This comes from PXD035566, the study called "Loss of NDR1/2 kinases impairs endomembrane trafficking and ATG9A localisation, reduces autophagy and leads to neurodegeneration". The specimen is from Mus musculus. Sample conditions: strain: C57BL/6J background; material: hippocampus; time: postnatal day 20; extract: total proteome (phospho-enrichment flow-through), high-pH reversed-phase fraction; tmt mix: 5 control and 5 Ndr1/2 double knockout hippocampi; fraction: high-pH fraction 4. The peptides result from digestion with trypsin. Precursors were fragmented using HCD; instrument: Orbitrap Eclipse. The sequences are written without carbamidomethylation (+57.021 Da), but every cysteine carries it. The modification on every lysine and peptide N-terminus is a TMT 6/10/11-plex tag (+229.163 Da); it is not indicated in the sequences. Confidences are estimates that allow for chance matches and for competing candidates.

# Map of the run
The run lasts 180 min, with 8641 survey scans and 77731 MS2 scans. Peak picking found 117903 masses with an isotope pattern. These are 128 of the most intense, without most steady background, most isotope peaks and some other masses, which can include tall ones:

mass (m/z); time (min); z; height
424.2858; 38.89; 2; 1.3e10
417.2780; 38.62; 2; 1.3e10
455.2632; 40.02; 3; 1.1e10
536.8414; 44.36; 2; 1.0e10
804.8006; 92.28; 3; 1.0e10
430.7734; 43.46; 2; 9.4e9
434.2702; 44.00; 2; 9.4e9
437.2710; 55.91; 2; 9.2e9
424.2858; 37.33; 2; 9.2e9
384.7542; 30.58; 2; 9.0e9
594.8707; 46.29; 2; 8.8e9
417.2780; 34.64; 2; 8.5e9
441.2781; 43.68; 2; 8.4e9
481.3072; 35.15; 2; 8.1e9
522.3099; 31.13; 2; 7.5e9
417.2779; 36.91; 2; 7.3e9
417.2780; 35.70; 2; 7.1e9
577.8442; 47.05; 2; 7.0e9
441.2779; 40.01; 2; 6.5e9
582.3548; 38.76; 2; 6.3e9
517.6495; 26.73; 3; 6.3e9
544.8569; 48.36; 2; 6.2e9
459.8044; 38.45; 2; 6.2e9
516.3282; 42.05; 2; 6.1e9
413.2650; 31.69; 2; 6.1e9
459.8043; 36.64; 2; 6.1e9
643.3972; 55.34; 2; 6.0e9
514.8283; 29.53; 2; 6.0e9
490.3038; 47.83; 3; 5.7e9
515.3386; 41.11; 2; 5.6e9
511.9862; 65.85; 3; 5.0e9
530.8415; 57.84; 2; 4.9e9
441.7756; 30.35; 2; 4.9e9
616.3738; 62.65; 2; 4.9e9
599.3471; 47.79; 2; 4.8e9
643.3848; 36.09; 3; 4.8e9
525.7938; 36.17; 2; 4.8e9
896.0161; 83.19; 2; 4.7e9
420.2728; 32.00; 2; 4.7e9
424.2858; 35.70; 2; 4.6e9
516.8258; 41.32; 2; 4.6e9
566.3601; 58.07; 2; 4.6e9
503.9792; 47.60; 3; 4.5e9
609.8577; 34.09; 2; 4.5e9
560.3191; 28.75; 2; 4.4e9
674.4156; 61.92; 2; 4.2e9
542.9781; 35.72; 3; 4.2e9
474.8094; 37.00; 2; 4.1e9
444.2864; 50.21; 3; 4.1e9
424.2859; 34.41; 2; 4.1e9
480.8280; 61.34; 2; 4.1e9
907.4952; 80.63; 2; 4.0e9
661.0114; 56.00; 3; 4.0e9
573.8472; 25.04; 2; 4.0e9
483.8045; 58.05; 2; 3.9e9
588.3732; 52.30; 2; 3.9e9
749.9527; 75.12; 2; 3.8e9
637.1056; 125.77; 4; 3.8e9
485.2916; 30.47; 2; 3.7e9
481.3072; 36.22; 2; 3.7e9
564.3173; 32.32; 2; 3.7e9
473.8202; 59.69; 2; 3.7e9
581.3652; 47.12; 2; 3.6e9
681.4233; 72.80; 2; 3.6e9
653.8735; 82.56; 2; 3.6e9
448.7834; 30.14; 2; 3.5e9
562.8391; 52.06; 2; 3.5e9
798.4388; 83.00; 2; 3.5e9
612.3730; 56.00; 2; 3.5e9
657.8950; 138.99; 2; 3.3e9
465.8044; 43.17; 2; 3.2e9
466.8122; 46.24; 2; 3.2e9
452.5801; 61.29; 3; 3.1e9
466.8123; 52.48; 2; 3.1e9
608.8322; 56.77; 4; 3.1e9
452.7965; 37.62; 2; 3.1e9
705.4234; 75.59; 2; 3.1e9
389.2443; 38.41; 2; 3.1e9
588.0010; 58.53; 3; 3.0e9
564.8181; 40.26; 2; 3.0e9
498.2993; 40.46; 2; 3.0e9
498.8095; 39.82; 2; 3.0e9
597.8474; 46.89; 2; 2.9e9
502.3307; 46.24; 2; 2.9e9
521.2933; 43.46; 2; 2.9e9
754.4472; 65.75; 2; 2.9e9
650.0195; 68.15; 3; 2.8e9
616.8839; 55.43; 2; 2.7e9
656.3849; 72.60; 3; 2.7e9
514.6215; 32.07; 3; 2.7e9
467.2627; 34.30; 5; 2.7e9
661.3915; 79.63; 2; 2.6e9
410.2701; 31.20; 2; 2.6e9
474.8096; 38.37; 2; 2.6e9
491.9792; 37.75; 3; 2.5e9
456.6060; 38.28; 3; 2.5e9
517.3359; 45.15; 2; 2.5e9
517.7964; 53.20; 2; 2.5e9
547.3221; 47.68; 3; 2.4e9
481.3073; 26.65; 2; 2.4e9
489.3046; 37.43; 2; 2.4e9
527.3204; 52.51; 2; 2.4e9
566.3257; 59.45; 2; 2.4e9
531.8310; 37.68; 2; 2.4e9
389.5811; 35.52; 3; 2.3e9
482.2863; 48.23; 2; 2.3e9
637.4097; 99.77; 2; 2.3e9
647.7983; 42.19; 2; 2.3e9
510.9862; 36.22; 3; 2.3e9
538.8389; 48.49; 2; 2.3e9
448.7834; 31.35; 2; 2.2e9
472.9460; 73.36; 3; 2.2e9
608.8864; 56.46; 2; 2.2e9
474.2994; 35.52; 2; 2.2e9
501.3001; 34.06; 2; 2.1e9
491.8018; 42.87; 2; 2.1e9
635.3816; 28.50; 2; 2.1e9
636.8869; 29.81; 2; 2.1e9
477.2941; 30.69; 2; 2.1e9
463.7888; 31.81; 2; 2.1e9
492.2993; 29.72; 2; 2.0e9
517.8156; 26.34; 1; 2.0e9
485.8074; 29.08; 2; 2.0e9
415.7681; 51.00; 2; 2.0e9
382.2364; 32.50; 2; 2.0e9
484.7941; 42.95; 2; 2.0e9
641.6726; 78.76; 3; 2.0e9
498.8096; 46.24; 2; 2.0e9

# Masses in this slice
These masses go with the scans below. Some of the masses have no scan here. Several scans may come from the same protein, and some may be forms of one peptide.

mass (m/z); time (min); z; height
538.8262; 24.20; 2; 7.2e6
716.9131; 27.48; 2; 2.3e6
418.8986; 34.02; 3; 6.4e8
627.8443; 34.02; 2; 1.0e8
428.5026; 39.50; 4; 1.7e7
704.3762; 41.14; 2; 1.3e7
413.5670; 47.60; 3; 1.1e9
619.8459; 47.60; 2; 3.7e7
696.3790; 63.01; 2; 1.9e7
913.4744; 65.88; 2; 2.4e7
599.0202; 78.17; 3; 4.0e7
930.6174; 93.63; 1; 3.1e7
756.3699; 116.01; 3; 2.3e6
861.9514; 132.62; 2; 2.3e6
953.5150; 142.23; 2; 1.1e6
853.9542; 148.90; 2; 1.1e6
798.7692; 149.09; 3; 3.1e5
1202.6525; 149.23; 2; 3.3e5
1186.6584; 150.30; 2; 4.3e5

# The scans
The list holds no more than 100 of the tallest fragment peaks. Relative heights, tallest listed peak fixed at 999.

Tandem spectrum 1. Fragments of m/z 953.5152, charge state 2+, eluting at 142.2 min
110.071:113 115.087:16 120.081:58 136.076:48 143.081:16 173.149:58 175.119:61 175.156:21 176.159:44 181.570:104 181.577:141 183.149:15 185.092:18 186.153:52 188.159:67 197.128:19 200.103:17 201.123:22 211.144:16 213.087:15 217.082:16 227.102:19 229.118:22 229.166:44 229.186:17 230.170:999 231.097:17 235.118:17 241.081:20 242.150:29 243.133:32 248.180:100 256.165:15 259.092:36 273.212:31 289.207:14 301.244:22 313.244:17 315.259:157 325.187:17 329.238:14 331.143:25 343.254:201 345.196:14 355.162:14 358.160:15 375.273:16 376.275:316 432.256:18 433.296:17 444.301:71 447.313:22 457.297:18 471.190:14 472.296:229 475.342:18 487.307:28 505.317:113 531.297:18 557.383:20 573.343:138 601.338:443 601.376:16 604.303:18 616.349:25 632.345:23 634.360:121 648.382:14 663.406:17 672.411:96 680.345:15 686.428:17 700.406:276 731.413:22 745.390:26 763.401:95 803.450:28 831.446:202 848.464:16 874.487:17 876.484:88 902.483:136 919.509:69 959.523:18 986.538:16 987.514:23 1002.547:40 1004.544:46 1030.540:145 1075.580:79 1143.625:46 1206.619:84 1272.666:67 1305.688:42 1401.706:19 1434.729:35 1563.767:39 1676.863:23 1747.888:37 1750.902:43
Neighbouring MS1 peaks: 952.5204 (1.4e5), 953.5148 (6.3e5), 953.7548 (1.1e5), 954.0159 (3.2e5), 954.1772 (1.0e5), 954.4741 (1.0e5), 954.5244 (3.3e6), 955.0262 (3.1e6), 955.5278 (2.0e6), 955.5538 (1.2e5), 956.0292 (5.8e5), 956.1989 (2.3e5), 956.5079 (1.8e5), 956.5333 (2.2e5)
Sequence: LEEVMAQLEEEK (confidence 0.99)
Peak assignments: 376.275 [y1 +K] | 505.317 [y2 +E] | 634.360 [y3 +E] | 763.401 [y4 +E] | 876.484 [y5 +L] | 1004.544 [y6 +Q] | 1075.580 [y7 +A] | 1206.619 [y8 +M] | 1305.688 [y9 +V] | 1434.729 [y10 +E] | 1563.767 [y11 +E] | 343.254 [b1 +L] | 472.296 [b2 +E] | 601.338 [b3 +E] | 700.406 [b4 +V] | 831.446 [b5 +M] | 902.483 [b6 +A] | 1030.540 [b7 +Q] | 1143.625 [b8 +L] | 1272.666 [b9 +E] | 1401.706 [b10 +E] | 487.307 [y2-H2O] | 616.349 [y3-H2O] | 745.390 [y4-H2O] | 986.538 [y6-H2O] | 987.514 [y6-NH3] | 315.259 [a1] | 444.301 [a2] | 573.343 [a3] | 672.411 [a4] | 803.450 [a5] | 874.487 [a6] | 1002.547 [a7] | 200.103 [int. AQ] | 201.123 [int. EV-CO] | 229.118 [int. EV] | 231.097 [int. EE-CO] | 241.081 [int. EE-H2O] | 242.150 [int. QL] | 243.133 [int. LE] | 259.092 [int. EE] | 331.143 [int. MAQ] | 358.160 [int. EEV] | 230.170 [intact tag]

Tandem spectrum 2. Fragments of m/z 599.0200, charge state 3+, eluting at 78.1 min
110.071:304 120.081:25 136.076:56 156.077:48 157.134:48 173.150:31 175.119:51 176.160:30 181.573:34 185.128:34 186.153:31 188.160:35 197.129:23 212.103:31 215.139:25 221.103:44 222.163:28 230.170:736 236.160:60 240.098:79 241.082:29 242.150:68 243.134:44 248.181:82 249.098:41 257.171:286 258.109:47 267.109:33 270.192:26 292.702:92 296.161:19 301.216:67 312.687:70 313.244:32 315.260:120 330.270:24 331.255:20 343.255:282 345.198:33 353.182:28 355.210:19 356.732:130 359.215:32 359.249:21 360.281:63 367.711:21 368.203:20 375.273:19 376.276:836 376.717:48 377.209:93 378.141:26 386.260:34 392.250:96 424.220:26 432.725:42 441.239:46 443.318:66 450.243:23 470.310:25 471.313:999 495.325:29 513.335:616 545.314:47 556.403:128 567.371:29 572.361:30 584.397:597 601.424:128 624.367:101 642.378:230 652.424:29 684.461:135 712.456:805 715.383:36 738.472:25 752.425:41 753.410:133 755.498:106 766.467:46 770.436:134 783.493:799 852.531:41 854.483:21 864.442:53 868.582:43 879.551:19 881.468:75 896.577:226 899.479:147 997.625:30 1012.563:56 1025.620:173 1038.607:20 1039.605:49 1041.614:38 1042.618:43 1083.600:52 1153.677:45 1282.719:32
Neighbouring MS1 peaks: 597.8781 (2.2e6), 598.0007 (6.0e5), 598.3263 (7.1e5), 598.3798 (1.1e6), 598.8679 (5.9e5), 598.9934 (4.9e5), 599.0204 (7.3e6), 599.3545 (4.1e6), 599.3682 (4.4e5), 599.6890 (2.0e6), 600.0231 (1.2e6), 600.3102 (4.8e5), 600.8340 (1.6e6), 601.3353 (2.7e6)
Sequence: LQLQALEQEHK (confidence 0.99)
Peak assignments: 376.276 [y1 +K] | 513.335 [y2 +H] | 257.171 [y2^2] | 642.378 [y3 +E] | 770.436 [y4 +Q] | 899.479 [y5 +E] | 450.243 [y5^2] | 1012.563 [y6 +L] | 1083.600 [y7 +A] | 343.255 [b1 +L] | 471.313 [b2 +Q] | 584.397 [b3 +L] | 712.456 [b4 +Q] | 783.493 [b5 +A] | 896.577 [b6 +L] | 1025.620 [b7 +E] | 1153.677 [b8 +Q] | 1282.719 [b9 +E] | 359.249 [y1-NH3] | 495.325 [y2-H2O] | 624.367 [y3-H2O] | 312.687 [y3-H2O^2] | 752.425 [y4-H2O] | 753.410 [y4-NH3] | 376.717 [y4-H2O^2] | 377.209 [y4-NH3^2] | 881.468 [y5-H2O] | 441.239 [y5-H2O^2] | 567.371 [b3-NH3] | 766.467 [b5-NH3] | 879.551 [b6-NH3] | 315.260 [a1] | 443.318 [a2] | 556.403 [a3] | 684.461 [a4] | 755.498 [a5] | 868.582 [a6] | 997.625 [a7] | 157.134 [int. AL-CO] | 185.128 [int. AL] | 215.139 [int. LE-CO] | 240.098 [int. EQ-H2O] | 242.150 [int. QL] | 243.134 [int. LE] | 249.098 [int. EH-H2O] | 258.109 [int. EQ] | 267.109 [int. EH] | 110.071 [immonium H] | 230.170 [intact tag]

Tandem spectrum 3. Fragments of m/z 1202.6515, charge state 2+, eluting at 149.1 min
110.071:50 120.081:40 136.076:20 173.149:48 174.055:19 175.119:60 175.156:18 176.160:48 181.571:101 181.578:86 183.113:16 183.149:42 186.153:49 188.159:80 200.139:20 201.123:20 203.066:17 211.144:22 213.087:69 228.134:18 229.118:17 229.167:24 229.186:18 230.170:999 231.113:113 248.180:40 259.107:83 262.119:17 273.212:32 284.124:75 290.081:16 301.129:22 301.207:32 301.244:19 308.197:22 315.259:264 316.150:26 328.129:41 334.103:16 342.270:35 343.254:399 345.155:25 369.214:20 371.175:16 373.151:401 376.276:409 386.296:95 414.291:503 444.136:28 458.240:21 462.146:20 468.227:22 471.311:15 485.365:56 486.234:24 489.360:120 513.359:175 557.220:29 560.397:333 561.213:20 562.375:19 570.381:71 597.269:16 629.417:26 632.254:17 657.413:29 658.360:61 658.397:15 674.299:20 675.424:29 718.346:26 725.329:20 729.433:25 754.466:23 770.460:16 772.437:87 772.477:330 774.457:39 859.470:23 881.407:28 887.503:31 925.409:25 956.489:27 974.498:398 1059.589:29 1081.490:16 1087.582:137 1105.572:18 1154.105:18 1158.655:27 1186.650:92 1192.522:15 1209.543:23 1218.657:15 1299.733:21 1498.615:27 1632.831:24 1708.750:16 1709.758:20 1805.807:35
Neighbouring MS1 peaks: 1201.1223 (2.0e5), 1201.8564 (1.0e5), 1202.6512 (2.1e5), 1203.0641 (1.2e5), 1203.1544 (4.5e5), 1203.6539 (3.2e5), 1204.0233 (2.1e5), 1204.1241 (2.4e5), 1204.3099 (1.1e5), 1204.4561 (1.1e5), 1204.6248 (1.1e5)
Sequence: IAVGSDSDLVIW[+31.9898]DPDALK (confidence 0.90)
Peak assignments: 376.276 [y1 +K] | 489.360 [y2 +L] | 560.397 [y3 +A] | 675.424 [y4 +D] | 772.477 [y5 +P] | 887.503 [y6 +D] | 1105.572 [y7 +W[+31.9898]] | 1218.657 [y8 +I] | 343.254 [b1 +I] | 414.291 [b2 +A] | 513.359 [b3 +V] | 570.381 [b4 +G] | 657.413 [b5 +S] | 772.437 [b6 +D] | 859.470 [b7 +S] | 974.498 [b8 +D] | 1087.582 [b9 +L] | 1186.650 [b10 +V] | 1299.733 [b11 +I] | 1632.831 [b13 +W[+31.9898]D] | 658.397 [y4-NH3] | 754.466 [y5-H2O] | 956.489 [b8-H2O] | 315.259 [a1] | 386.296 [a2] | 485.365 [a3] | 629.417 [a5] | 1059.589 [a9] | 1158.655 [a10] | 201.123 [int. DL-CO] | 203.066 [int. SD] | 213.087 [int. DP] | 228.134 [int. AVG] | 229.118 [int. DL] | 284.124 [int. PDA] | 316.150 [int. SDL] | 334.103 [int. W[+31.9898]D] | 230.170 [intact tag]

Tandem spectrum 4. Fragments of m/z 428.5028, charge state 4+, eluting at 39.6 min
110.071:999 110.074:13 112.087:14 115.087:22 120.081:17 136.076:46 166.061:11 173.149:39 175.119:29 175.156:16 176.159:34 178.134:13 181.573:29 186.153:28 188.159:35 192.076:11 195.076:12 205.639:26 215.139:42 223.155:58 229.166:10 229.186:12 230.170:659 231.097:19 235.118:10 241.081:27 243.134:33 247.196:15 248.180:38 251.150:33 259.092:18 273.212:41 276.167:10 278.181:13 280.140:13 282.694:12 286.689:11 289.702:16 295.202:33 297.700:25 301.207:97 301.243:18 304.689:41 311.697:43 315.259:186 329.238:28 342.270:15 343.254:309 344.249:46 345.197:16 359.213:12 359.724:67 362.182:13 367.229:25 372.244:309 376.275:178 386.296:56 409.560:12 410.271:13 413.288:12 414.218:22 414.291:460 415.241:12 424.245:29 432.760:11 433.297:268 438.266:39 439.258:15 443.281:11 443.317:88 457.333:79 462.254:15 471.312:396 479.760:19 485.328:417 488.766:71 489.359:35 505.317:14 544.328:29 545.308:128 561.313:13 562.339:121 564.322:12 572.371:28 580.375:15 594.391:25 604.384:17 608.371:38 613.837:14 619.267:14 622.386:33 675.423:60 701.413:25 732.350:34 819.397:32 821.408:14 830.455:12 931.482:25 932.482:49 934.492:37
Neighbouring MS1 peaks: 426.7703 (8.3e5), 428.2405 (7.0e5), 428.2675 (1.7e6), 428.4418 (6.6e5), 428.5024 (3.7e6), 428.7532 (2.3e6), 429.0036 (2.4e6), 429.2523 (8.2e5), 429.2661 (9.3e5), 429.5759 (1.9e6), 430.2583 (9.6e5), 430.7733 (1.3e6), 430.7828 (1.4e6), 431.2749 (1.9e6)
Sequence: LAAHLEEERGK (confidence 0.99)
Peak assignments: 376.275 [y1 +K] | 433.297 [y2 +G] | 295.202 [y3^2 +R] | 359.724 [y4^2 +E] | 424.245 [y5^2 +E] | 488.766 [y6^2 +E] | 545.308 [y7^2 +L] | 613.837 [y8^2 +H] | 409.560 [y8^3] | 343.254 [b1 +L] | 414.291 [b2 +A] | 485.328 [b3 +A] | 622.386 [b4 +H] | 311.697 [b4^2] | 432.760 [b6^2 +LE] | 572.371 [y3-NH3] | 286.689 [y3-NH3^2] | 701.413 [y4-NH3] | 830.455 [y5-NH3] | 415.241 [y5-H2O^2] | 479.760 [y6-H2O^2] | 315.259 [a1] | 386.296 [a2] | 457.333 [a3] | 594.391 [a4] | 215.139 [int. LE-CO] | 223.155 [int. HL-CO] | 231.097 [int. EE-CO] | 241.081 [int. EE-H2O] | 243.134 [int. LE] | 251.150 [int. HL] | 259.092 [int. EE] | 280.140 [int. AAH] | 110.071 [immonium H] | 112.087 [immonium R-NH3] | 230.170 [intact tag]
Likely also present: AAVHLEGK, 3+, precursor 428.27. Ions: 372.244 [b2] | 471.312 [b3] | 562.339 [y3] | 608.371 [b4] | 675.423 [y4]

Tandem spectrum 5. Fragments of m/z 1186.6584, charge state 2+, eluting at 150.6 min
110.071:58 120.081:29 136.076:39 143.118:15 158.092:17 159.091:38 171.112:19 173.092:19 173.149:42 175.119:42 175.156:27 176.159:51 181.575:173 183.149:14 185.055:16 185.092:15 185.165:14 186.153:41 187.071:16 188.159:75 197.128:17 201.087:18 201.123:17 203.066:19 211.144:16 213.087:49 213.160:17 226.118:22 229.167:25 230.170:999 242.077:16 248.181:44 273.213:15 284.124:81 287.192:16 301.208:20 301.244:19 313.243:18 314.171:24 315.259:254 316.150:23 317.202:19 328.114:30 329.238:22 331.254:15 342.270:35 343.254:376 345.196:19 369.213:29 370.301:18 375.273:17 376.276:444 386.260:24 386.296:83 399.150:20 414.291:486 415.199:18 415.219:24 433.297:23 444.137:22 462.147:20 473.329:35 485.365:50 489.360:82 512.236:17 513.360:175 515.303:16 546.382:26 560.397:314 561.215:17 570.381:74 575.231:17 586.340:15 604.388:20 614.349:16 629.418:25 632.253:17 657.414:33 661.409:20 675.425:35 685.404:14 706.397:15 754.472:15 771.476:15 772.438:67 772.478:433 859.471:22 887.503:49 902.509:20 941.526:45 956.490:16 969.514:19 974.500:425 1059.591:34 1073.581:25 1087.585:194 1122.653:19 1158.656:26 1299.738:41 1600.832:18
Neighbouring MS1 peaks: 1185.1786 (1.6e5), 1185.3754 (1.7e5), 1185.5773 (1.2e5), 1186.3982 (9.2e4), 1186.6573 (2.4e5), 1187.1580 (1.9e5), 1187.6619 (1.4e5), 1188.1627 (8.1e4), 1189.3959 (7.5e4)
Against scan 3, the neutral mass is about 31.99 Da lighter. Shared peaks include scan 3's b9, b11, y1, y2, y3, y4, y5 and y6. Moved by the same mass: scan 3's b13 to 1600.832, y7 to 1073.581.
Sequence: IAVGSDSDLVIWDPDALK (confidence 0.99)
Peak assignments: 376.276 [y1 +K] | 489.360 [y2 +L] | 560.397 [y3 +A] | 675.425 [y4 +D] | 772.478 [y5 +P] | 887.503 [y6 +D] | 1073.581 [y7 +W] | 343.254 [b1 +I] | 414.291 [b2 +A] | 513.360 [b3 +V] | 570.381 [b4 +G] | 657.414 [b5 +S] | 772.438 [b6 +D] | 859.471 [b7 +S] | 974.500 [b8 +D] | 1087.585 [b9 +L] | 1299.738 [b11 +VI] | 1600.832 [b13 +WD] | 754.472 [y5-H2O] | 956.490 [b8-H2O] | 315.259 [a1] | 386.296 [a2] | 485.365 [a3] | 629.418 [a5] | 1059.591 [a9] | 143.118 [int. AV-CO] | 171.112 [int. AV] | 185.055 [int. SD-H2O] | 185.092 [int. DP-CO] | 185.165 [int. LV-CO] | 187.071 [int. DA] | 203.066 [int. SD] | 213.087 [int. DP] | 213.160 [int. LV] | 284.124 [int. PDA] | 316.150 [int. SDL] | 328.114 [int. DPD] | 399.150 [int. DPDA] | 415.199 [int. IWD] | 415.219 [int. SDLV] | 159.091 [immonium W] | 230.170 [intact tag]

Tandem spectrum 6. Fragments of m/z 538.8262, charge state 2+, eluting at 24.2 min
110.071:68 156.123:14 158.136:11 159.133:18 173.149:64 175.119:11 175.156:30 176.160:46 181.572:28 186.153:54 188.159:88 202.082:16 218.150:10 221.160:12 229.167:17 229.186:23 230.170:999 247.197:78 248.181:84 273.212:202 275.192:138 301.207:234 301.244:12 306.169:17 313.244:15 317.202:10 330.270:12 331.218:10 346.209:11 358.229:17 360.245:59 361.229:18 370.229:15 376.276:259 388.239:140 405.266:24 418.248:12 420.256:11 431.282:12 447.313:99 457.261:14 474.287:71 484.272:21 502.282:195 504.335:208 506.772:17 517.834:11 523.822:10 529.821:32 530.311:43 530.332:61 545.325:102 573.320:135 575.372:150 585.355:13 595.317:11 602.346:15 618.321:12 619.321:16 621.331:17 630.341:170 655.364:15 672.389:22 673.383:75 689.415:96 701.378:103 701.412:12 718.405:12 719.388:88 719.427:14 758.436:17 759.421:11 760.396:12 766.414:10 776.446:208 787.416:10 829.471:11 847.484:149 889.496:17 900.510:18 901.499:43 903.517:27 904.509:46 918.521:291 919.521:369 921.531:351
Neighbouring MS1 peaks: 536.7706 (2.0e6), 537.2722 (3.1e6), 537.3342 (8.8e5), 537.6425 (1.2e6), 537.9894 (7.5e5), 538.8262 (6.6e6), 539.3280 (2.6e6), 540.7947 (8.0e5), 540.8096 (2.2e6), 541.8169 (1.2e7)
Sequence: ASNAGAK (confidence 0.99)
Peak assignments: 376.276 [y1 +K] | 447.313 [y2 +A] | 504.335 [y3 +G] | 575.372 [y4 +A] | 689.415 [y5 +N] | 776.446 [y6 +S] | 301.207 [b1 +A] | 388.239 [b2 +S] | 502.282 [b3 +N] | 573.320 [b4 +A] | 630.341 [b5 +G] | 701.378 [b6 +A] | 672.389 [y5-NH3] | 758.436 [y6-H2O] | 759.421 [y6-NH3] | 370.229 [b2-H2O] | 484.272 [b3-H2O] | 273.212 [a1] | 360.245 [a2] | 474.287 [a3] | 545.325 [a4] | 602.346 [a5] | 673.383 [a6] | 529.821 [prec-H2O^2] | 530.311 [prec-NH3^2] | 230.170 [intact tag]

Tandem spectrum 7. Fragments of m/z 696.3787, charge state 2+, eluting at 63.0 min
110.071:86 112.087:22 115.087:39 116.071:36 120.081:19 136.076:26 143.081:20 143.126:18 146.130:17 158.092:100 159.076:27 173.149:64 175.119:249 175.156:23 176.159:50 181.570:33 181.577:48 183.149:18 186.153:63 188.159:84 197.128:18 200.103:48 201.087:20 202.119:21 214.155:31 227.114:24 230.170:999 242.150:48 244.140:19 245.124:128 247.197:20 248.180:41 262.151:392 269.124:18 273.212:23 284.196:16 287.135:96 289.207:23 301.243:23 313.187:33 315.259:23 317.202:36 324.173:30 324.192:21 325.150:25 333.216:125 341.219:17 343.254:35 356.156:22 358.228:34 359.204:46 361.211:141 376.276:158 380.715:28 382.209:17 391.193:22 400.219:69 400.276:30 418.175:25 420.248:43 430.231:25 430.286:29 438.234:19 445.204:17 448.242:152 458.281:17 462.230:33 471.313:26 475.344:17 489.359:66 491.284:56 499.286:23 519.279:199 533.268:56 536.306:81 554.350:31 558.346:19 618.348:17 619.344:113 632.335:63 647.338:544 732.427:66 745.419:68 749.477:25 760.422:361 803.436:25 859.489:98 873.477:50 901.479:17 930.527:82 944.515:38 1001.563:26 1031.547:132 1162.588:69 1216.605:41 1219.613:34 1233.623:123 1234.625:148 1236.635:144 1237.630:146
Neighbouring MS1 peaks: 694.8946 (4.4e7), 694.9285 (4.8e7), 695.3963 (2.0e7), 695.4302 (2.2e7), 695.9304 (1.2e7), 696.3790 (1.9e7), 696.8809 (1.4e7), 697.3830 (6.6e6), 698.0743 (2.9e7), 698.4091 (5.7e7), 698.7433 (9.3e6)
Sequence: MSAQLVAAESR (confidence 0.99)
Peak assignments: 175.119 [y1 +R] | 262.151 [y2 +S] | 391.193 [y3 +E] | 462.230 [y4 +A] | 533.268 [y5 +A] | 632.335 [y6 +V] | 745.419 [y7 +L] | 873.477 [y8 +Q] | 944.515 [y9 +A] | 1031.547 [y10 +S] | 361.211 [b1 +M] | 448.242 [b2 +S] | 519.279 [b3 +A] | 647.338 [b4 +Q] | 760.422 [b5 +L] | 859.489 [b6 +V] | 930.527 [b7 +A] | 1001.563 [b8 +A] | 158.092 [y1-NH3] | 244.140 [y2-H2O] | 245.124 [y2-NH3] | 445.204 [y4-NH3] | 430.231 [b2-H2O] | 333.216 [a1] | 420.248 [a2] | 491.284 [a3] | 619.344 [a4] | 732.427 [a5] | 115.087 [int. AA-CO] | 143.081 [int. AA] | 159.076 [int. SA] | 200.103 [int. AQ] | 201.087 [int. AE] | 214.155 [int. QL-CO] | 242.150 [int. QL] | 269.124 [int. SAQ-H2O] | 284.196 [int. LVA] | 287.135 [int. SAQ] | 313.187 [int. AQL] | 341.219 [int. QLV] | 400.219 [int. SAQL] | 112.087 [immonium R-NH3] | 230.170 [intact tag]

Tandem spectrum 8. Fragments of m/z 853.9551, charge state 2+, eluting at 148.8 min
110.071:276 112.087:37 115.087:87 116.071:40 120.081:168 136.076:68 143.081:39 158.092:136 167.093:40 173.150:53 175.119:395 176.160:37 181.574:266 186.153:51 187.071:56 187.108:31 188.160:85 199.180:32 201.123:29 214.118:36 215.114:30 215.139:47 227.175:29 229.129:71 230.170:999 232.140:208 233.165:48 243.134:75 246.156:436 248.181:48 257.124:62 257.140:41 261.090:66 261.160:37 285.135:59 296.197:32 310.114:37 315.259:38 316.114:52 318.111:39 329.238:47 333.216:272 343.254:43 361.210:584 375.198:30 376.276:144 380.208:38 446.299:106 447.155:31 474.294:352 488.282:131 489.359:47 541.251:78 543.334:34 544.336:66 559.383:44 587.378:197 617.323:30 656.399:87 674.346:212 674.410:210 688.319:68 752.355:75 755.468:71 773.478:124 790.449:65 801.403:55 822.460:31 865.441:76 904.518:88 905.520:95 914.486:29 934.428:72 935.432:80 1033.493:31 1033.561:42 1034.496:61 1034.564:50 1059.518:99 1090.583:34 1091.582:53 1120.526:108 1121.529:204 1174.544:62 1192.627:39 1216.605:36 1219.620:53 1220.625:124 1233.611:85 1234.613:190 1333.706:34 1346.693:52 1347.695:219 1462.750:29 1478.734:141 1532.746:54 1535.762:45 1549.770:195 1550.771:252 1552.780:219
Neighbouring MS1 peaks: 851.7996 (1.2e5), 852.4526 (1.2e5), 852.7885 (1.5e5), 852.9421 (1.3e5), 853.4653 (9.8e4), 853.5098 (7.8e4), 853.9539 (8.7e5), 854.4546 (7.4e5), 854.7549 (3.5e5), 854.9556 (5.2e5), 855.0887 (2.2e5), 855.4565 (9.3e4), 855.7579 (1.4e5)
Sequence: MLLSVMEGELEAR (confidence 0.99)
Peak assignments: 175.119 [y1 +R] | 246.156 [y2 +A] | 375.198 [y3 +E] | 488.282 [y4 +L] | 617.323 [y5 +E] | 674.346 [y6 +G] | 934.428 [y8 +ME] | 1033.493 [y9 +V] | 1120.526 [y10 +S] | 1233.611 [y11 +L] | 1346.693 [y12 +L] | 361.210 [b1 +M] | 474.294 [b2 +L] | 587.378 [b3 +L] | 674.410 [b4 +S] | 773.478 [b5 +V] | 904.518 [b6 +M] | 1033.561 [b7 +E] | 1090.583 [b8 +G] | 1219.620 [b9 +E] | 158.092 [y1-NH3] | 229.129 [y2-NH3] | 656.399 [b4-H2O] | 755.468 [b5-H2O] | 333.216 [a1] | 446.299 [a2] | 559.383 [a3] | 316.114 [int. EGE] | 318.111 [int. MEG] | 447.155 [int. MEGE] | 112.087 [immonium R-NH3] | 230.170 [intact tag] | 905.520 [b6 M+1] | 935.432 [y8 M+1] | 1034.564 [b7 M+1]

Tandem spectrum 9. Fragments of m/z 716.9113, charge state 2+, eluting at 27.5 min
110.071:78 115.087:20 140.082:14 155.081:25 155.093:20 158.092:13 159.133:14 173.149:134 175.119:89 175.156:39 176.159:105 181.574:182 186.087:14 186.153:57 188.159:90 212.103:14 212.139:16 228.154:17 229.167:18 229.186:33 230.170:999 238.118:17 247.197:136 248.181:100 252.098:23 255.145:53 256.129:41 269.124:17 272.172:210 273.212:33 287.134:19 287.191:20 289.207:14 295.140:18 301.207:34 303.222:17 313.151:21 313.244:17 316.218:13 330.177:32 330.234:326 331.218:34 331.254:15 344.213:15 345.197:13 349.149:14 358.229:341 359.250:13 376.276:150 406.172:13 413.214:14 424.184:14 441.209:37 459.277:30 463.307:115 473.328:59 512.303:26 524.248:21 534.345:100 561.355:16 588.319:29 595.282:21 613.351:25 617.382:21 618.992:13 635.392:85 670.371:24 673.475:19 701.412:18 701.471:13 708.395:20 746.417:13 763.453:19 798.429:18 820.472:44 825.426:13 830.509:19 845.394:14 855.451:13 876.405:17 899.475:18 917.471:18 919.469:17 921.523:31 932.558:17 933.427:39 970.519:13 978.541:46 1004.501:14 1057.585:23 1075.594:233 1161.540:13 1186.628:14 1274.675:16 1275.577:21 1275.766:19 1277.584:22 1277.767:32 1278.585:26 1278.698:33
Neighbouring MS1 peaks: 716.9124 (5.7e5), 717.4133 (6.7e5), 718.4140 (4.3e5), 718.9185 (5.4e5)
Sequence: QPGTGQTASK (confidence 0.99)
Peak assignments: 376.276 [y1 +K] | 463.307 [y2 +S] | 534.345 [y3 +A] | 635.392 [y4 +T] | 763.453 [y5 +Q] | 820.472 [y6 +G] | 921.523 [y7 +T] | 978.541 [y8 +G] | 1075.594 [y9 +P] | 358.229 [b1 +Q] | 512.303 [b3 +PG] | 613.351 [b4 +T] | 670.371 [b5 +G] | 798.429 [b6 +Q] | 899.475 [b7 +T] | 970.519 [b8 +A] | 359.250 [y1-NH3] | 617.382 [y4-H2O] | 1057.585 [y9-H2O] | 330.234 [a1] | 708.395 [prec-NH3^2] | 238.118 [int. PGT-H2O] | 256.129 [int. PGT] | 269.124 [int. TGQ-H2O] | 287.134 [int. TGQ] | 313.151 [int. PGTG] | 441.209 [int. PGTGQ] | 230.170 [intact tag]

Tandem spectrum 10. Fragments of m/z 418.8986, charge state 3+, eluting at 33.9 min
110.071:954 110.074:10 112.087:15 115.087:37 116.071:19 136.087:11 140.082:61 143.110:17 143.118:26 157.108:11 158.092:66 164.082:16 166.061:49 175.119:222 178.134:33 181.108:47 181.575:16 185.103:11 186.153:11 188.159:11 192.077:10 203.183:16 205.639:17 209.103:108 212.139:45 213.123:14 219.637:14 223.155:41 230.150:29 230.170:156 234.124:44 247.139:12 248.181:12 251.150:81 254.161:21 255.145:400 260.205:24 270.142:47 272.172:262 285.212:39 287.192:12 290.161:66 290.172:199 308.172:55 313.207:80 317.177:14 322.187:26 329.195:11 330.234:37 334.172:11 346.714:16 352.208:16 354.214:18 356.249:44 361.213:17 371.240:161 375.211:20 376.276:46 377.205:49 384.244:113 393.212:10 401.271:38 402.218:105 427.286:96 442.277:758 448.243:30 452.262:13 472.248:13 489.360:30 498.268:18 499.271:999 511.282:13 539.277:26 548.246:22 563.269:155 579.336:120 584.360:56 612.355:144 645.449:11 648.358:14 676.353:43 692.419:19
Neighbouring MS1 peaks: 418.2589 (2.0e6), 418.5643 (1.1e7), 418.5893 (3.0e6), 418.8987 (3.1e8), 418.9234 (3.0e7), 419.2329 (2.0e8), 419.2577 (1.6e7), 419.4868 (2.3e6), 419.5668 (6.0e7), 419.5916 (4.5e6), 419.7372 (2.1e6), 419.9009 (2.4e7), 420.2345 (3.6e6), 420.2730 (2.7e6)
Sequence: M[+15.9949]ADLHAVPR (confidence 0.99)
Peak assignments: 175.119 [y1 +R] | 272.172 [y2 +P] | 371.240 [y3 +V] | 442.277 [y4 +A] | 579.336 [y5 +H] | 290.172 [y5^2] | 692.419 [y6 +L] | 346.714 [y6^2] | 377.205 [b1 +M[+15.9949]] | 448.243 [b2 +A] | 563.269 [b3 +D] | 676.353 [b4 +L] | 157.108 [y1-H2O] | 158.092 [y1-NH3] | 254.161 [y2-H2O] | 255.145 [y2-NH3] | 354.214 [y3-NH3] | 384.244 [b2-CH4SO] | 499.271 [b3-CH4SO] | 612.355 [b4-CH4SO] | 648.358 [a4] | 181.108 [int. HA-CO] | 209.103 [int. HA] | 223.155 [int. LH-CO] | 251.150 [int. LH] | 308.172 [int. HAV] | 322.187 [int. LHA] | 110.071 [immonium H] | 112.087 [immonium R-NH3] | 230.170 [intact tag]

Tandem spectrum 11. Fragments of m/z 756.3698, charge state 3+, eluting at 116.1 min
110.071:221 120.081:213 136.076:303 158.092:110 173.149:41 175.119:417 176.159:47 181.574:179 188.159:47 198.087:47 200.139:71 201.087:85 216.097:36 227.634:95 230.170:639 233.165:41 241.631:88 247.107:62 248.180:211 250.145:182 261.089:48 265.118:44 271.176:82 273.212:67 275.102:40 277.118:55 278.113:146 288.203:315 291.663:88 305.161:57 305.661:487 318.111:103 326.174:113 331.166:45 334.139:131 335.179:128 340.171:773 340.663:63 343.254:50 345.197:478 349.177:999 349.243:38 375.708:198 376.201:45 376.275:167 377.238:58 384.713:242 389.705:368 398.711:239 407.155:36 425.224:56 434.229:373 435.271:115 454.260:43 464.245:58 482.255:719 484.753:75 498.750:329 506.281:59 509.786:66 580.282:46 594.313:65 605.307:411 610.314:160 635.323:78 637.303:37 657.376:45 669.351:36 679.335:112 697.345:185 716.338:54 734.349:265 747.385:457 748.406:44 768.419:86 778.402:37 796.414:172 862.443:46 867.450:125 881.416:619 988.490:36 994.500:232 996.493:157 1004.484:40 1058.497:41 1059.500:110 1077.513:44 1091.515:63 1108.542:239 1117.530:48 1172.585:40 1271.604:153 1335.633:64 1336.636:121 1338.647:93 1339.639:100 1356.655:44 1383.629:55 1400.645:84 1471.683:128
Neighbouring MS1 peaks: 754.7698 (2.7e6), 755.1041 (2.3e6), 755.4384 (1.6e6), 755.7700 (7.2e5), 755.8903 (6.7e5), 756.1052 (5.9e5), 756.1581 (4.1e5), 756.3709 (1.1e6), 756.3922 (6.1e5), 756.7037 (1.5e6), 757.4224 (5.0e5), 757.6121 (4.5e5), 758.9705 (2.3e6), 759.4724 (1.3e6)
Sequence: N[+0.9840]HQSVAEYNIFEGMELR (confidence 0.99)
Peak assignments: 175.119 [y1 +R] | 288.203 [y2 +L] | 605.307 [y5 +GME] | 734.349 [y6 +E] | 881.416 [y7 +F] | 994.500 [y8 +I] | 1108.542 [y9 +N] | 1271.604 [y10 +Y] | 1400.645 [y11 +E] | 1471.683 [y12 +A] | 345.197 [b1 +N[+0.9840]] | 482.255 [b2 +H] | 241.631 [b2^2] | 610.314 [b3 +Q] | 305.661 [b3^2] | 697.345 [b4 +S] | 349.177 [b4^2] | 796.414 [b5 +V] | 398.711 [b5^2] | 867.450 [b6 +A] | 434.229 [b6^2] | 996.493 [b7 +E] | 498.750 [b7^2] | 580.282 [b8^2 +Y] | 637.303 [b9^2 +N] | 158.092 [y1-NH3] | 271.176 [y2-NH3] | 716.338 [y6-H2O] | 1091.515 [y9-NH3] | 1383.629 [y11-NH3] | 464.245 [b2-H2O] | 679.335 [b4-H2O] | 340.171 [b4-H2O^2] | 340.663 [b4-NH3^2] | 778.402 [b5-H2O] | 389.705 [b5-H2O^2] | 425.224 [b6-H2O^2] | 454.260 [a2] | 669.351 [a4] | 768.419 [a5] | 198.087 [int. QS-H2O] | 201.087 [int. AE] | 216.097 [int. QS] | 261.089 [int. ME] | 277.118 [int. FE] | 278.113 [int. YN] | 318.111 [int. EGM] | 334.139 [int. FEG] | 407.155 [int. EYN] | 110.071 [immonium H] | 120.081 [immonium F] | 136.076 [immonium Y] | 230.170 [intact tag]

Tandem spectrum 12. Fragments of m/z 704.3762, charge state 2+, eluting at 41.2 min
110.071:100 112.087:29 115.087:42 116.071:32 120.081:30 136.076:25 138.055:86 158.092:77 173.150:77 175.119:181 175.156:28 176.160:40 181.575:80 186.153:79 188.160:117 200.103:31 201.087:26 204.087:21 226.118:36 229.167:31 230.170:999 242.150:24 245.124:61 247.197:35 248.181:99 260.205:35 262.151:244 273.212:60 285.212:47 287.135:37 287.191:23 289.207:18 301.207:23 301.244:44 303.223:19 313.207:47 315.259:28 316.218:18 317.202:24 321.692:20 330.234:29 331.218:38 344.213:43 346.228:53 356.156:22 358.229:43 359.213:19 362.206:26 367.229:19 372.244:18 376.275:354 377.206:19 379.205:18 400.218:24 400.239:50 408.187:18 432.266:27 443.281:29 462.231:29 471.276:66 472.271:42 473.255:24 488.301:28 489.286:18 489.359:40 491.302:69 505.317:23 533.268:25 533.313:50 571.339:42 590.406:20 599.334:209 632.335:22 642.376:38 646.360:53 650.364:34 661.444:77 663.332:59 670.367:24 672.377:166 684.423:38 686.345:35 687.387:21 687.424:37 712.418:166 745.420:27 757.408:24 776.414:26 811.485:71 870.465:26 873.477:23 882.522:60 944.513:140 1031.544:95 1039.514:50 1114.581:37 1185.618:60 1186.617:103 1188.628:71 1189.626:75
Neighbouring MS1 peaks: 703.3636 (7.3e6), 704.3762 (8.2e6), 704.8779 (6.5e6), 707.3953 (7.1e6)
Against scan 7, this peptide measures about 16.00 Da heavier. Shared peaks include that scan's y2, y4, y5, y6, y7, y8, y9 and y10. Moved by the same mass: that scan's b1 to 377.206, b4 to 663.332, b5 to 776.414.
Sequence: M[+15.9949]SAQLVAAESR (confidence 0.99)
Peak assignments: 175.119 [y1 +R] | 262.151 [y2 +S] | 462.231 [y4 +AE] | 533.268 [y5 +A] | 632.335 [y6 +V] | 745.420 [y7 +L] | 873.477 [y8 +Q] | 944.513 [y9 +A] | 1031.544 [y10 +S] | 377.206 [b1 +M[+15.9949]] | 663.332 [b4 +SAQ] | 776.414 [b5 +L] | 158.092 [y1-NH3] | 245.124 [y2-NH3] | 400.239 [b2-CH4SO] | 471.276 [b3-CH4SO] | 599.334 [b4-CH4SO] | 712.418 [b5-CH4SO] | 811.485 [b6-CH4SO] | 882.522 [b7-CH4SO] | 672.377 [prec-CH4SO^2] | 112.087 [immonium R-NH3] | 230.170 [intact tag]

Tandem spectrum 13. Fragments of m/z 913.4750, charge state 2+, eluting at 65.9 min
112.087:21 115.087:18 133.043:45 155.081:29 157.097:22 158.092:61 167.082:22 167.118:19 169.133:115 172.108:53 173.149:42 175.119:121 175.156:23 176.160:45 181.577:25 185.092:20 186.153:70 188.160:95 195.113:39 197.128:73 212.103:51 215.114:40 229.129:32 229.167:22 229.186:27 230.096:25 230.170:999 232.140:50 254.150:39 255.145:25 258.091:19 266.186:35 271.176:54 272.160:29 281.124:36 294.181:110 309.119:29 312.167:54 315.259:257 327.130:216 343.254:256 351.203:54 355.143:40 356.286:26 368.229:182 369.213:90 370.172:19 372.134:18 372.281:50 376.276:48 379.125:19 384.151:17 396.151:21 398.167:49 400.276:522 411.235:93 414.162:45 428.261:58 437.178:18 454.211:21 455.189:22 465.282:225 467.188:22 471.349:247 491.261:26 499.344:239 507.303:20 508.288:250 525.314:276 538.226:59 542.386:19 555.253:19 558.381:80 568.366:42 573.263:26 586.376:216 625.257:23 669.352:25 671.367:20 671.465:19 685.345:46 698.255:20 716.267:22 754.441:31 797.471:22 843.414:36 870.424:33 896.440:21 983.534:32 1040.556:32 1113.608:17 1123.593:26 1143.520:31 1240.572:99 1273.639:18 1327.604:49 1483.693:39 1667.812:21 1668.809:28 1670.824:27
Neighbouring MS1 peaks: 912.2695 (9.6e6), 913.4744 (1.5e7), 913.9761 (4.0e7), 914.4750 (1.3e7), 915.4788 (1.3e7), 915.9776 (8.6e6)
Sequence: LGVSPGGDAGTCPPVGR (confidence 0.99)
Peak assignments: 175.119 [y1 +R] | 232.140 [y2 +G] | 428.261 [y4 +PV] | 525.314 [y5 +P] | 685.345 [y6 +C] | 843.414 [y8 +GT] | 1143.520 [y12] | 1240.572 [y13 +P] | 1327.604 [y14 +S] | 1483.693 [y16 +GV] | 343.254 [b1 +L] | 400.276 [b2 +G] | 499.344 [b3 +V] | 586.376 [b4 +S] | 797.471 [b7 +PGG] | 983.534 [b9 +DA] | 1040.556 [b10 +G] | 158.092 [y1-NH3] | 215.114 [y2-NH3] | 411.235 [y4-NH3] | 508.288 [y5-NH3] | 896.440 [y9-H2O] | 568.366 [b4-H2O] | 1123.593 [b11-H2O] | 315.259 [a1] | 372.281 [a2] | 471.349 [a3] | 558.381 [a4] | 155.081 [int. PG] | 157.097 [int. GV] | 167.082 [int. SP-H2O] | 167.118 [int. PP-CO] | 169.133 [int. PV-CO] | 185.092 [int. SP] | 195.113 [int. PP] | 197.128 [int. PV] | 212.103 [int. PGG] | 230.096 [int. CP-CO] | 254.150 [int. PVG] | 258.091 [int. CP] | 294.181 [int. PPV] | 327.130 [int. PGGD] | 351.203 [int. PPVG] | 355.143 [int. CPP] | 398.167 [int. PGGDA] | 454.211 [int. CPPV] | 455.189 [int. PGGDAG] | 112.087 [immonium R-NH3] | 133.043 [immonium C(cam)] | 230.170 [intact tag]

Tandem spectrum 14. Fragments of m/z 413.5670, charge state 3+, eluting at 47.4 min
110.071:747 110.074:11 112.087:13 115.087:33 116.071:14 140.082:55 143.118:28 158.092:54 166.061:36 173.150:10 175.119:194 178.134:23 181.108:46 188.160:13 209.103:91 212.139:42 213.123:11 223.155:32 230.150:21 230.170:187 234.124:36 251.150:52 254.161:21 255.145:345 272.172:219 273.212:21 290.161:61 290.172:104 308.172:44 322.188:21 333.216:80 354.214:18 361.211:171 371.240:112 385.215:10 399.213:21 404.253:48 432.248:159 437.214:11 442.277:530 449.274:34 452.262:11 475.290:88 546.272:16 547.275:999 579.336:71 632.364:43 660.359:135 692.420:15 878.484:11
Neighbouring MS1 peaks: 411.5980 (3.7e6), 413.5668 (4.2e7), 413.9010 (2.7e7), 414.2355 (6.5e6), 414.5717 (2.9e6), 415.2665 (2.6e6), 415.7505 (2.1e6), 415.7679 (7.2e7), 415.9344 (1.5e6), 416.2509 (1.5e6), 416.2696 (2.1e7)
Compared with scan 10, the neutral mass is about 15.99 Da lighter. Recurring here: that scan's y1, y2, y3, y4, y5, y5^2 and y6. Moved by the same mass: that scan's b1 to 361.211, b2 to 432.248, b3 to 547.275, b4 to 660.359.
Sequence: MADLHAVPR (confidence 0.99)
Peak assignments: 175.119 [y1 +R] | 272.172 [y2 +P] | 371.240 [y3 +V] | 442.277 [y4 +A] | 579.336 [y5 +H] | 290.172 [y5^2] | 692.420 [y6 +L] | 878.484 [y8 +AD] | 361.211 [b1 +M] | 432.248 [b2 +A] | 547.275 [b3 +D] | 660.359 [b4 +L] | 399.213 [b5^2 +H] | 158.092 [y1-NH3] | 254.161 [y2-H2O] | 255.145 [y2-NH3] | 354.214 [y3-NH3] | 333.216 [a1] | 404.253 [a2] | 632.364 [a4] | 181.108 [int. HA-CO] | 209.103 [int. HA] | 223.155 [int. LH-CO] | 251.150 [int. LH] | 308.172 [int. HAV] | 322.188 [int. LHA] | 437.214 [int. ADLH] | 110.071 [immonium H] | 112.087 [immonium R-NH3] | 230.170 [intact tag]

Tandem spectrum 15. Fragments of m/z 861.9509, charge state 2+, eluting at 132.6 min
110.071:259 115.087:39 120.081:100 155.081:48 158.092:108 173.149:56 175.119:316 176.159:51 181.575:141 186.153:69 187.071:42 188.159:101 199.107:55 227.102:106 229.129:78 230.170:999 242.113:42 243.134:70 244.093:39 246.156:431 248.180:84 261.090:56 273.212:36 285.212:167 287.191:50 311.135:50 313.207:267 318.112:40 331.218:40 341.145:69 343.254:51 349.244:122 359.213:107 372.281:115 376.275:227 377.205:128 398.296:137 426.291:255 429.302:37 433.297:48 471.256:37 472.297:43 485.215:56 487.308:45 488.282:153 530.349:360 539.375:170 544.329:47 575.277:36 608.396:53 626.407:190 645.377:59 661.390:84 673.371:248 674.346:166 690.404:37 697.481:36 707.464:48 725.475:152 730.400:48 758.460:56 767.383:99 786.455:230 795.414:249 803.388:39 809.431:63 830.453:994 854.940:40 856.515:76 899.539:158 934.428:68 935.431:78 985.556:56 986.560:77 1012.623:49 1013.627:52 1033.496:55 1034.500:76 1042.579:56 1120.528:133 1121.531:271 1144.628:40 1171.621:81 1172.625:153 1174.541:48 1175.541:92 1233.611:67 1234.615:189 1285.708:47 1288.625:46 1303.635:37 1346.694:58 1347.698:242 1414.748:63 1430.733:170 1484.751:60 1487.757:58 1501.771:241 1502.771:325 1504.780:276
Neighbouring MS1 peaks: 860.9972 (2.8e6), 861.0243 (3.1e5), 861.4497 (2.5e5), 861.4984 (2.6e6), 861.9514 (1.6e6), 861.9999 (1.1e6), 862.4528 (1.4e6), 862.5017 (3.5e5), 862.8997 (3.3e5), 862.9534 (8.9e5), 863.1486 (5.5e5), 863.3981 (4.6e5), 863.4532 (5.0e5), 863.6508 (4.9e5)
Against scan 8, the neutral mass is about 15.99 Da heavier. The peaks in common include that scan's y2, y4, y6, y8, y9, y10, y11 and y12. Shifted by that mass: scan 8's b1 to 377.205, b4 to 690.404.
Sequence: M[+15.9949]LLSVMEGELEAR (confidence 0.90)
Peak assignments: 175.119 [y1 +R] | 246.156 [y2 +A] | 488.282 [y4 +LE] | 674.346 [y6 +GE] | 803.388 [y7 +E] | 934.428 [y8 +M] | 1033.496 [y9 +V] | 1120.528 [y10 +S] | 1233.611 [y11 +L] | 1346.694 [y12 +L] | 377.205 [b1 +M[+15.9949]] | 690.404 [b4 +LLS] | 158.092 [y1-NH3] | 229.129 [y2-NH3] | 471.256 [y4-NH3] | 426.291 [b2-CH4SO] | 539.375 [b3-CH4SO] | 626.407 [b4-CH4SO] | 725.475 [b5-CH4SO] | 856.515 [b6-CH4SO] | 985.556 [b7-CH4SO] | 1042.579 [b8-CH4SO] | 1171.621 [b9-CH4SO] | 230.170 [intact tag] | 935.431 [y8 M+1]

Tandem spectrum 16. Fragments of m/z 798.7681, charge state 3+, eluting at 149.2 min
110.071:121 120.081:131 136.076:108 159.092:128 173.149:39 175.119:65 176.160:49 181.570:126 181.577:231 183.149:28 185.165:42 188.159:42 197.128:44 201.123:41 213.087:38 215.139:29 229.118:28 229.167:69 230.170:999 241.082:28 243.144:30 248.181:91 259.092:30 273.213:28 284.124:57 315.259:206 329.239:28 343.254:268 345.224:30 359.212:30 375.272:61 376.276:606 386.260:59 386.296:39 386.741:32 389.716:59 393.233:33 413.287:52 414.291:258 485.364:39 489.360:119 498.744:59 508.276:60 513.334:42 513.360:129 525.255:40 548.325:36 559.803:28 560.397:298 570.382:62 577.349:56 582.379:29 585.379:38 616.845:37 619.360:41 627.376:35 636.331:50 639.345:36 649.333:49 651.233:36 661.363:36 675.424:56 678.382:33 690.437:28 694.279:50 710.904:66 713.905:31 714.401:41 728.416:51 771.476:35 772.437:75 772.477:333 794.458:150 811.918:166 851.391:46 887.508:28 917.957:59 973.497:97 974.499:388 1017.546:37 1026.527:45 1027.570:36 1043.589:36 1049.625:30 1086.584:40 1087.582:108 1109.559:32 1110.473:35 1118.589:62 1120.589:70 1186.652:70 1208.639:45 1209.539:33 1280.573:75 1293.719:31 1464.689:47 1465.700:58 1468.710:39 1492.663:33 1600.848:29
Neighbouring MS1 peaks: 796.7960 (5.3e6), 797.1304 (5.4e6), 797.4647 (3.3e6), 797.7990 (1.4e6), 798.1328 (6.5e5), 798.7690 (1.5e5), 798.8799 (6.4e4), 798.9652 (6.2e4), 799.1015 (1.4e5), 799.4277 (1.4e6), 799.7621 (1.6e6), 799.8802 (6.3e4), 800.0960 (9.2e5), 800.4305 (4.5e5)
Relative to scan 5, the neutral mass is about 21.98 Da heavier. Shared peaks include that scan's b6, b8, b9, y1, y2, y3, y4 and y5.
Sequence: IAVGSDSDLVIWDPDALK + a sodium ion in place of a proton (+21.982 Da) (site open) (confidence 0.90)
Peak assignments: 376.276 [y1 +K] | 489.360 [y2 +L] | 560.397 [y3 +A] | 675.424 [y4 +D] | 772.477 [y5 +P] | 386.741 [y5^2] | 1208.639 [y8 +IWD[+21.9819]] | 710.904 [y10^2 +LV] | 1026.527 [y17^2] | 343.254 [b1 +I] | 414.291 [b2 +A] | 513.360 [b3 +V] | 570.382 [b4 +G] | 772.437 [b6 +SD] | 974.499 [b8 +SD] | 1087.582 [b9 +L] | 1186.652 [b10 +V] | 315.259 [a1] | 386.296 [a2] | 485.364 [a3] | 284.124 [int. PDA] | 159.092 [immonium W] | 230.170 [intact tag]

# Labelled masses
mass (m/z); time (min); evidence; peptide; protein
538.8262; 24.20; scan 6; ASNAGAK; Cttnbp2
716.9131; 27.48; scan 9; QPGTGQTASK; Cttnbp2
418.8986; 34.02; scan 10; M[+15.9949]ADLHAVPR; Dpysl3
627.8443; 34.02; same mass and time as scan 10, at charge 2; M[+15.9949]ADLHAVPR; Dpysl3
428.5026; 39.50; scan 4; LAAHLEEERGK; Cttnbp2
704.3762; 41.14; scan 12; M[+15.9949]SAQLVAAESR; Cttnbp2
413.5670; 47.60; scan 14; MADLHAVPR; Dpysl3
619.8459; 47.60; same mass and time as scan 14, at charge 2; MADLHAVPR; Dpysl3
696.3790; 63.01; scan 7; MSAQLVAAESR; Cttnbp2
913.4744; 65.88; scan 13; LGVSPGGDAGTCPPVGR; Cttnbp2
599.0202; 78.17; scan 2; LQLQALEQEHK; Cttnbp2
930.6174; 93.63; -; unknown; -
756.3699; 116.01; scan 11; N[+0.9840]HQSVAEYNIFEGMELR; Dpysl3
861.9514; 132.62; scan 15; M[+15.9949]LLSVMEGELEAR; Cttnbp2
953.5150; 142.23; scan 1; LEEVMAQLEEEK; Cttnbp2
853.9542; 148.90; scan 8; MLLSVMEGELEAR; Cttnbp2
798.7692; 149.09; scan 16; IAVGSDSDLVIWDPDALK plus a sodium ion in place of a proton (+21.982 Da), site not determined; Dpysl3
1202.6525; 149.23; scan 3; IAVGSDSDLVIW[+31.9898]DPDALK; Dpysl3
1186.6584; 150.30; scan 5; IAVGSDSDLVIWDPDALK; Dpysl3

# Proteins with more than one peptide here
- Scans 1, 2, 4, 6, 7, 8, 9, 12, 13 and 15: 8 peptides of Cortactin-binding protein 2 (Cttnbp2, B9EJA2). These scans cover residues 43-55, 124-134, 143-153, 155-165, 191-202, 507-523, 562-568 and 1368-1377 of its 1648 residues.
- Scans 3, 5, 10, 11, 14 and 16: 3 peptides of Dihydropyrimidinase-related protein 3 (Dpysl3, Q62188). These scans cover residues 401-418, 424-440 and 488-496 of its 570 residues.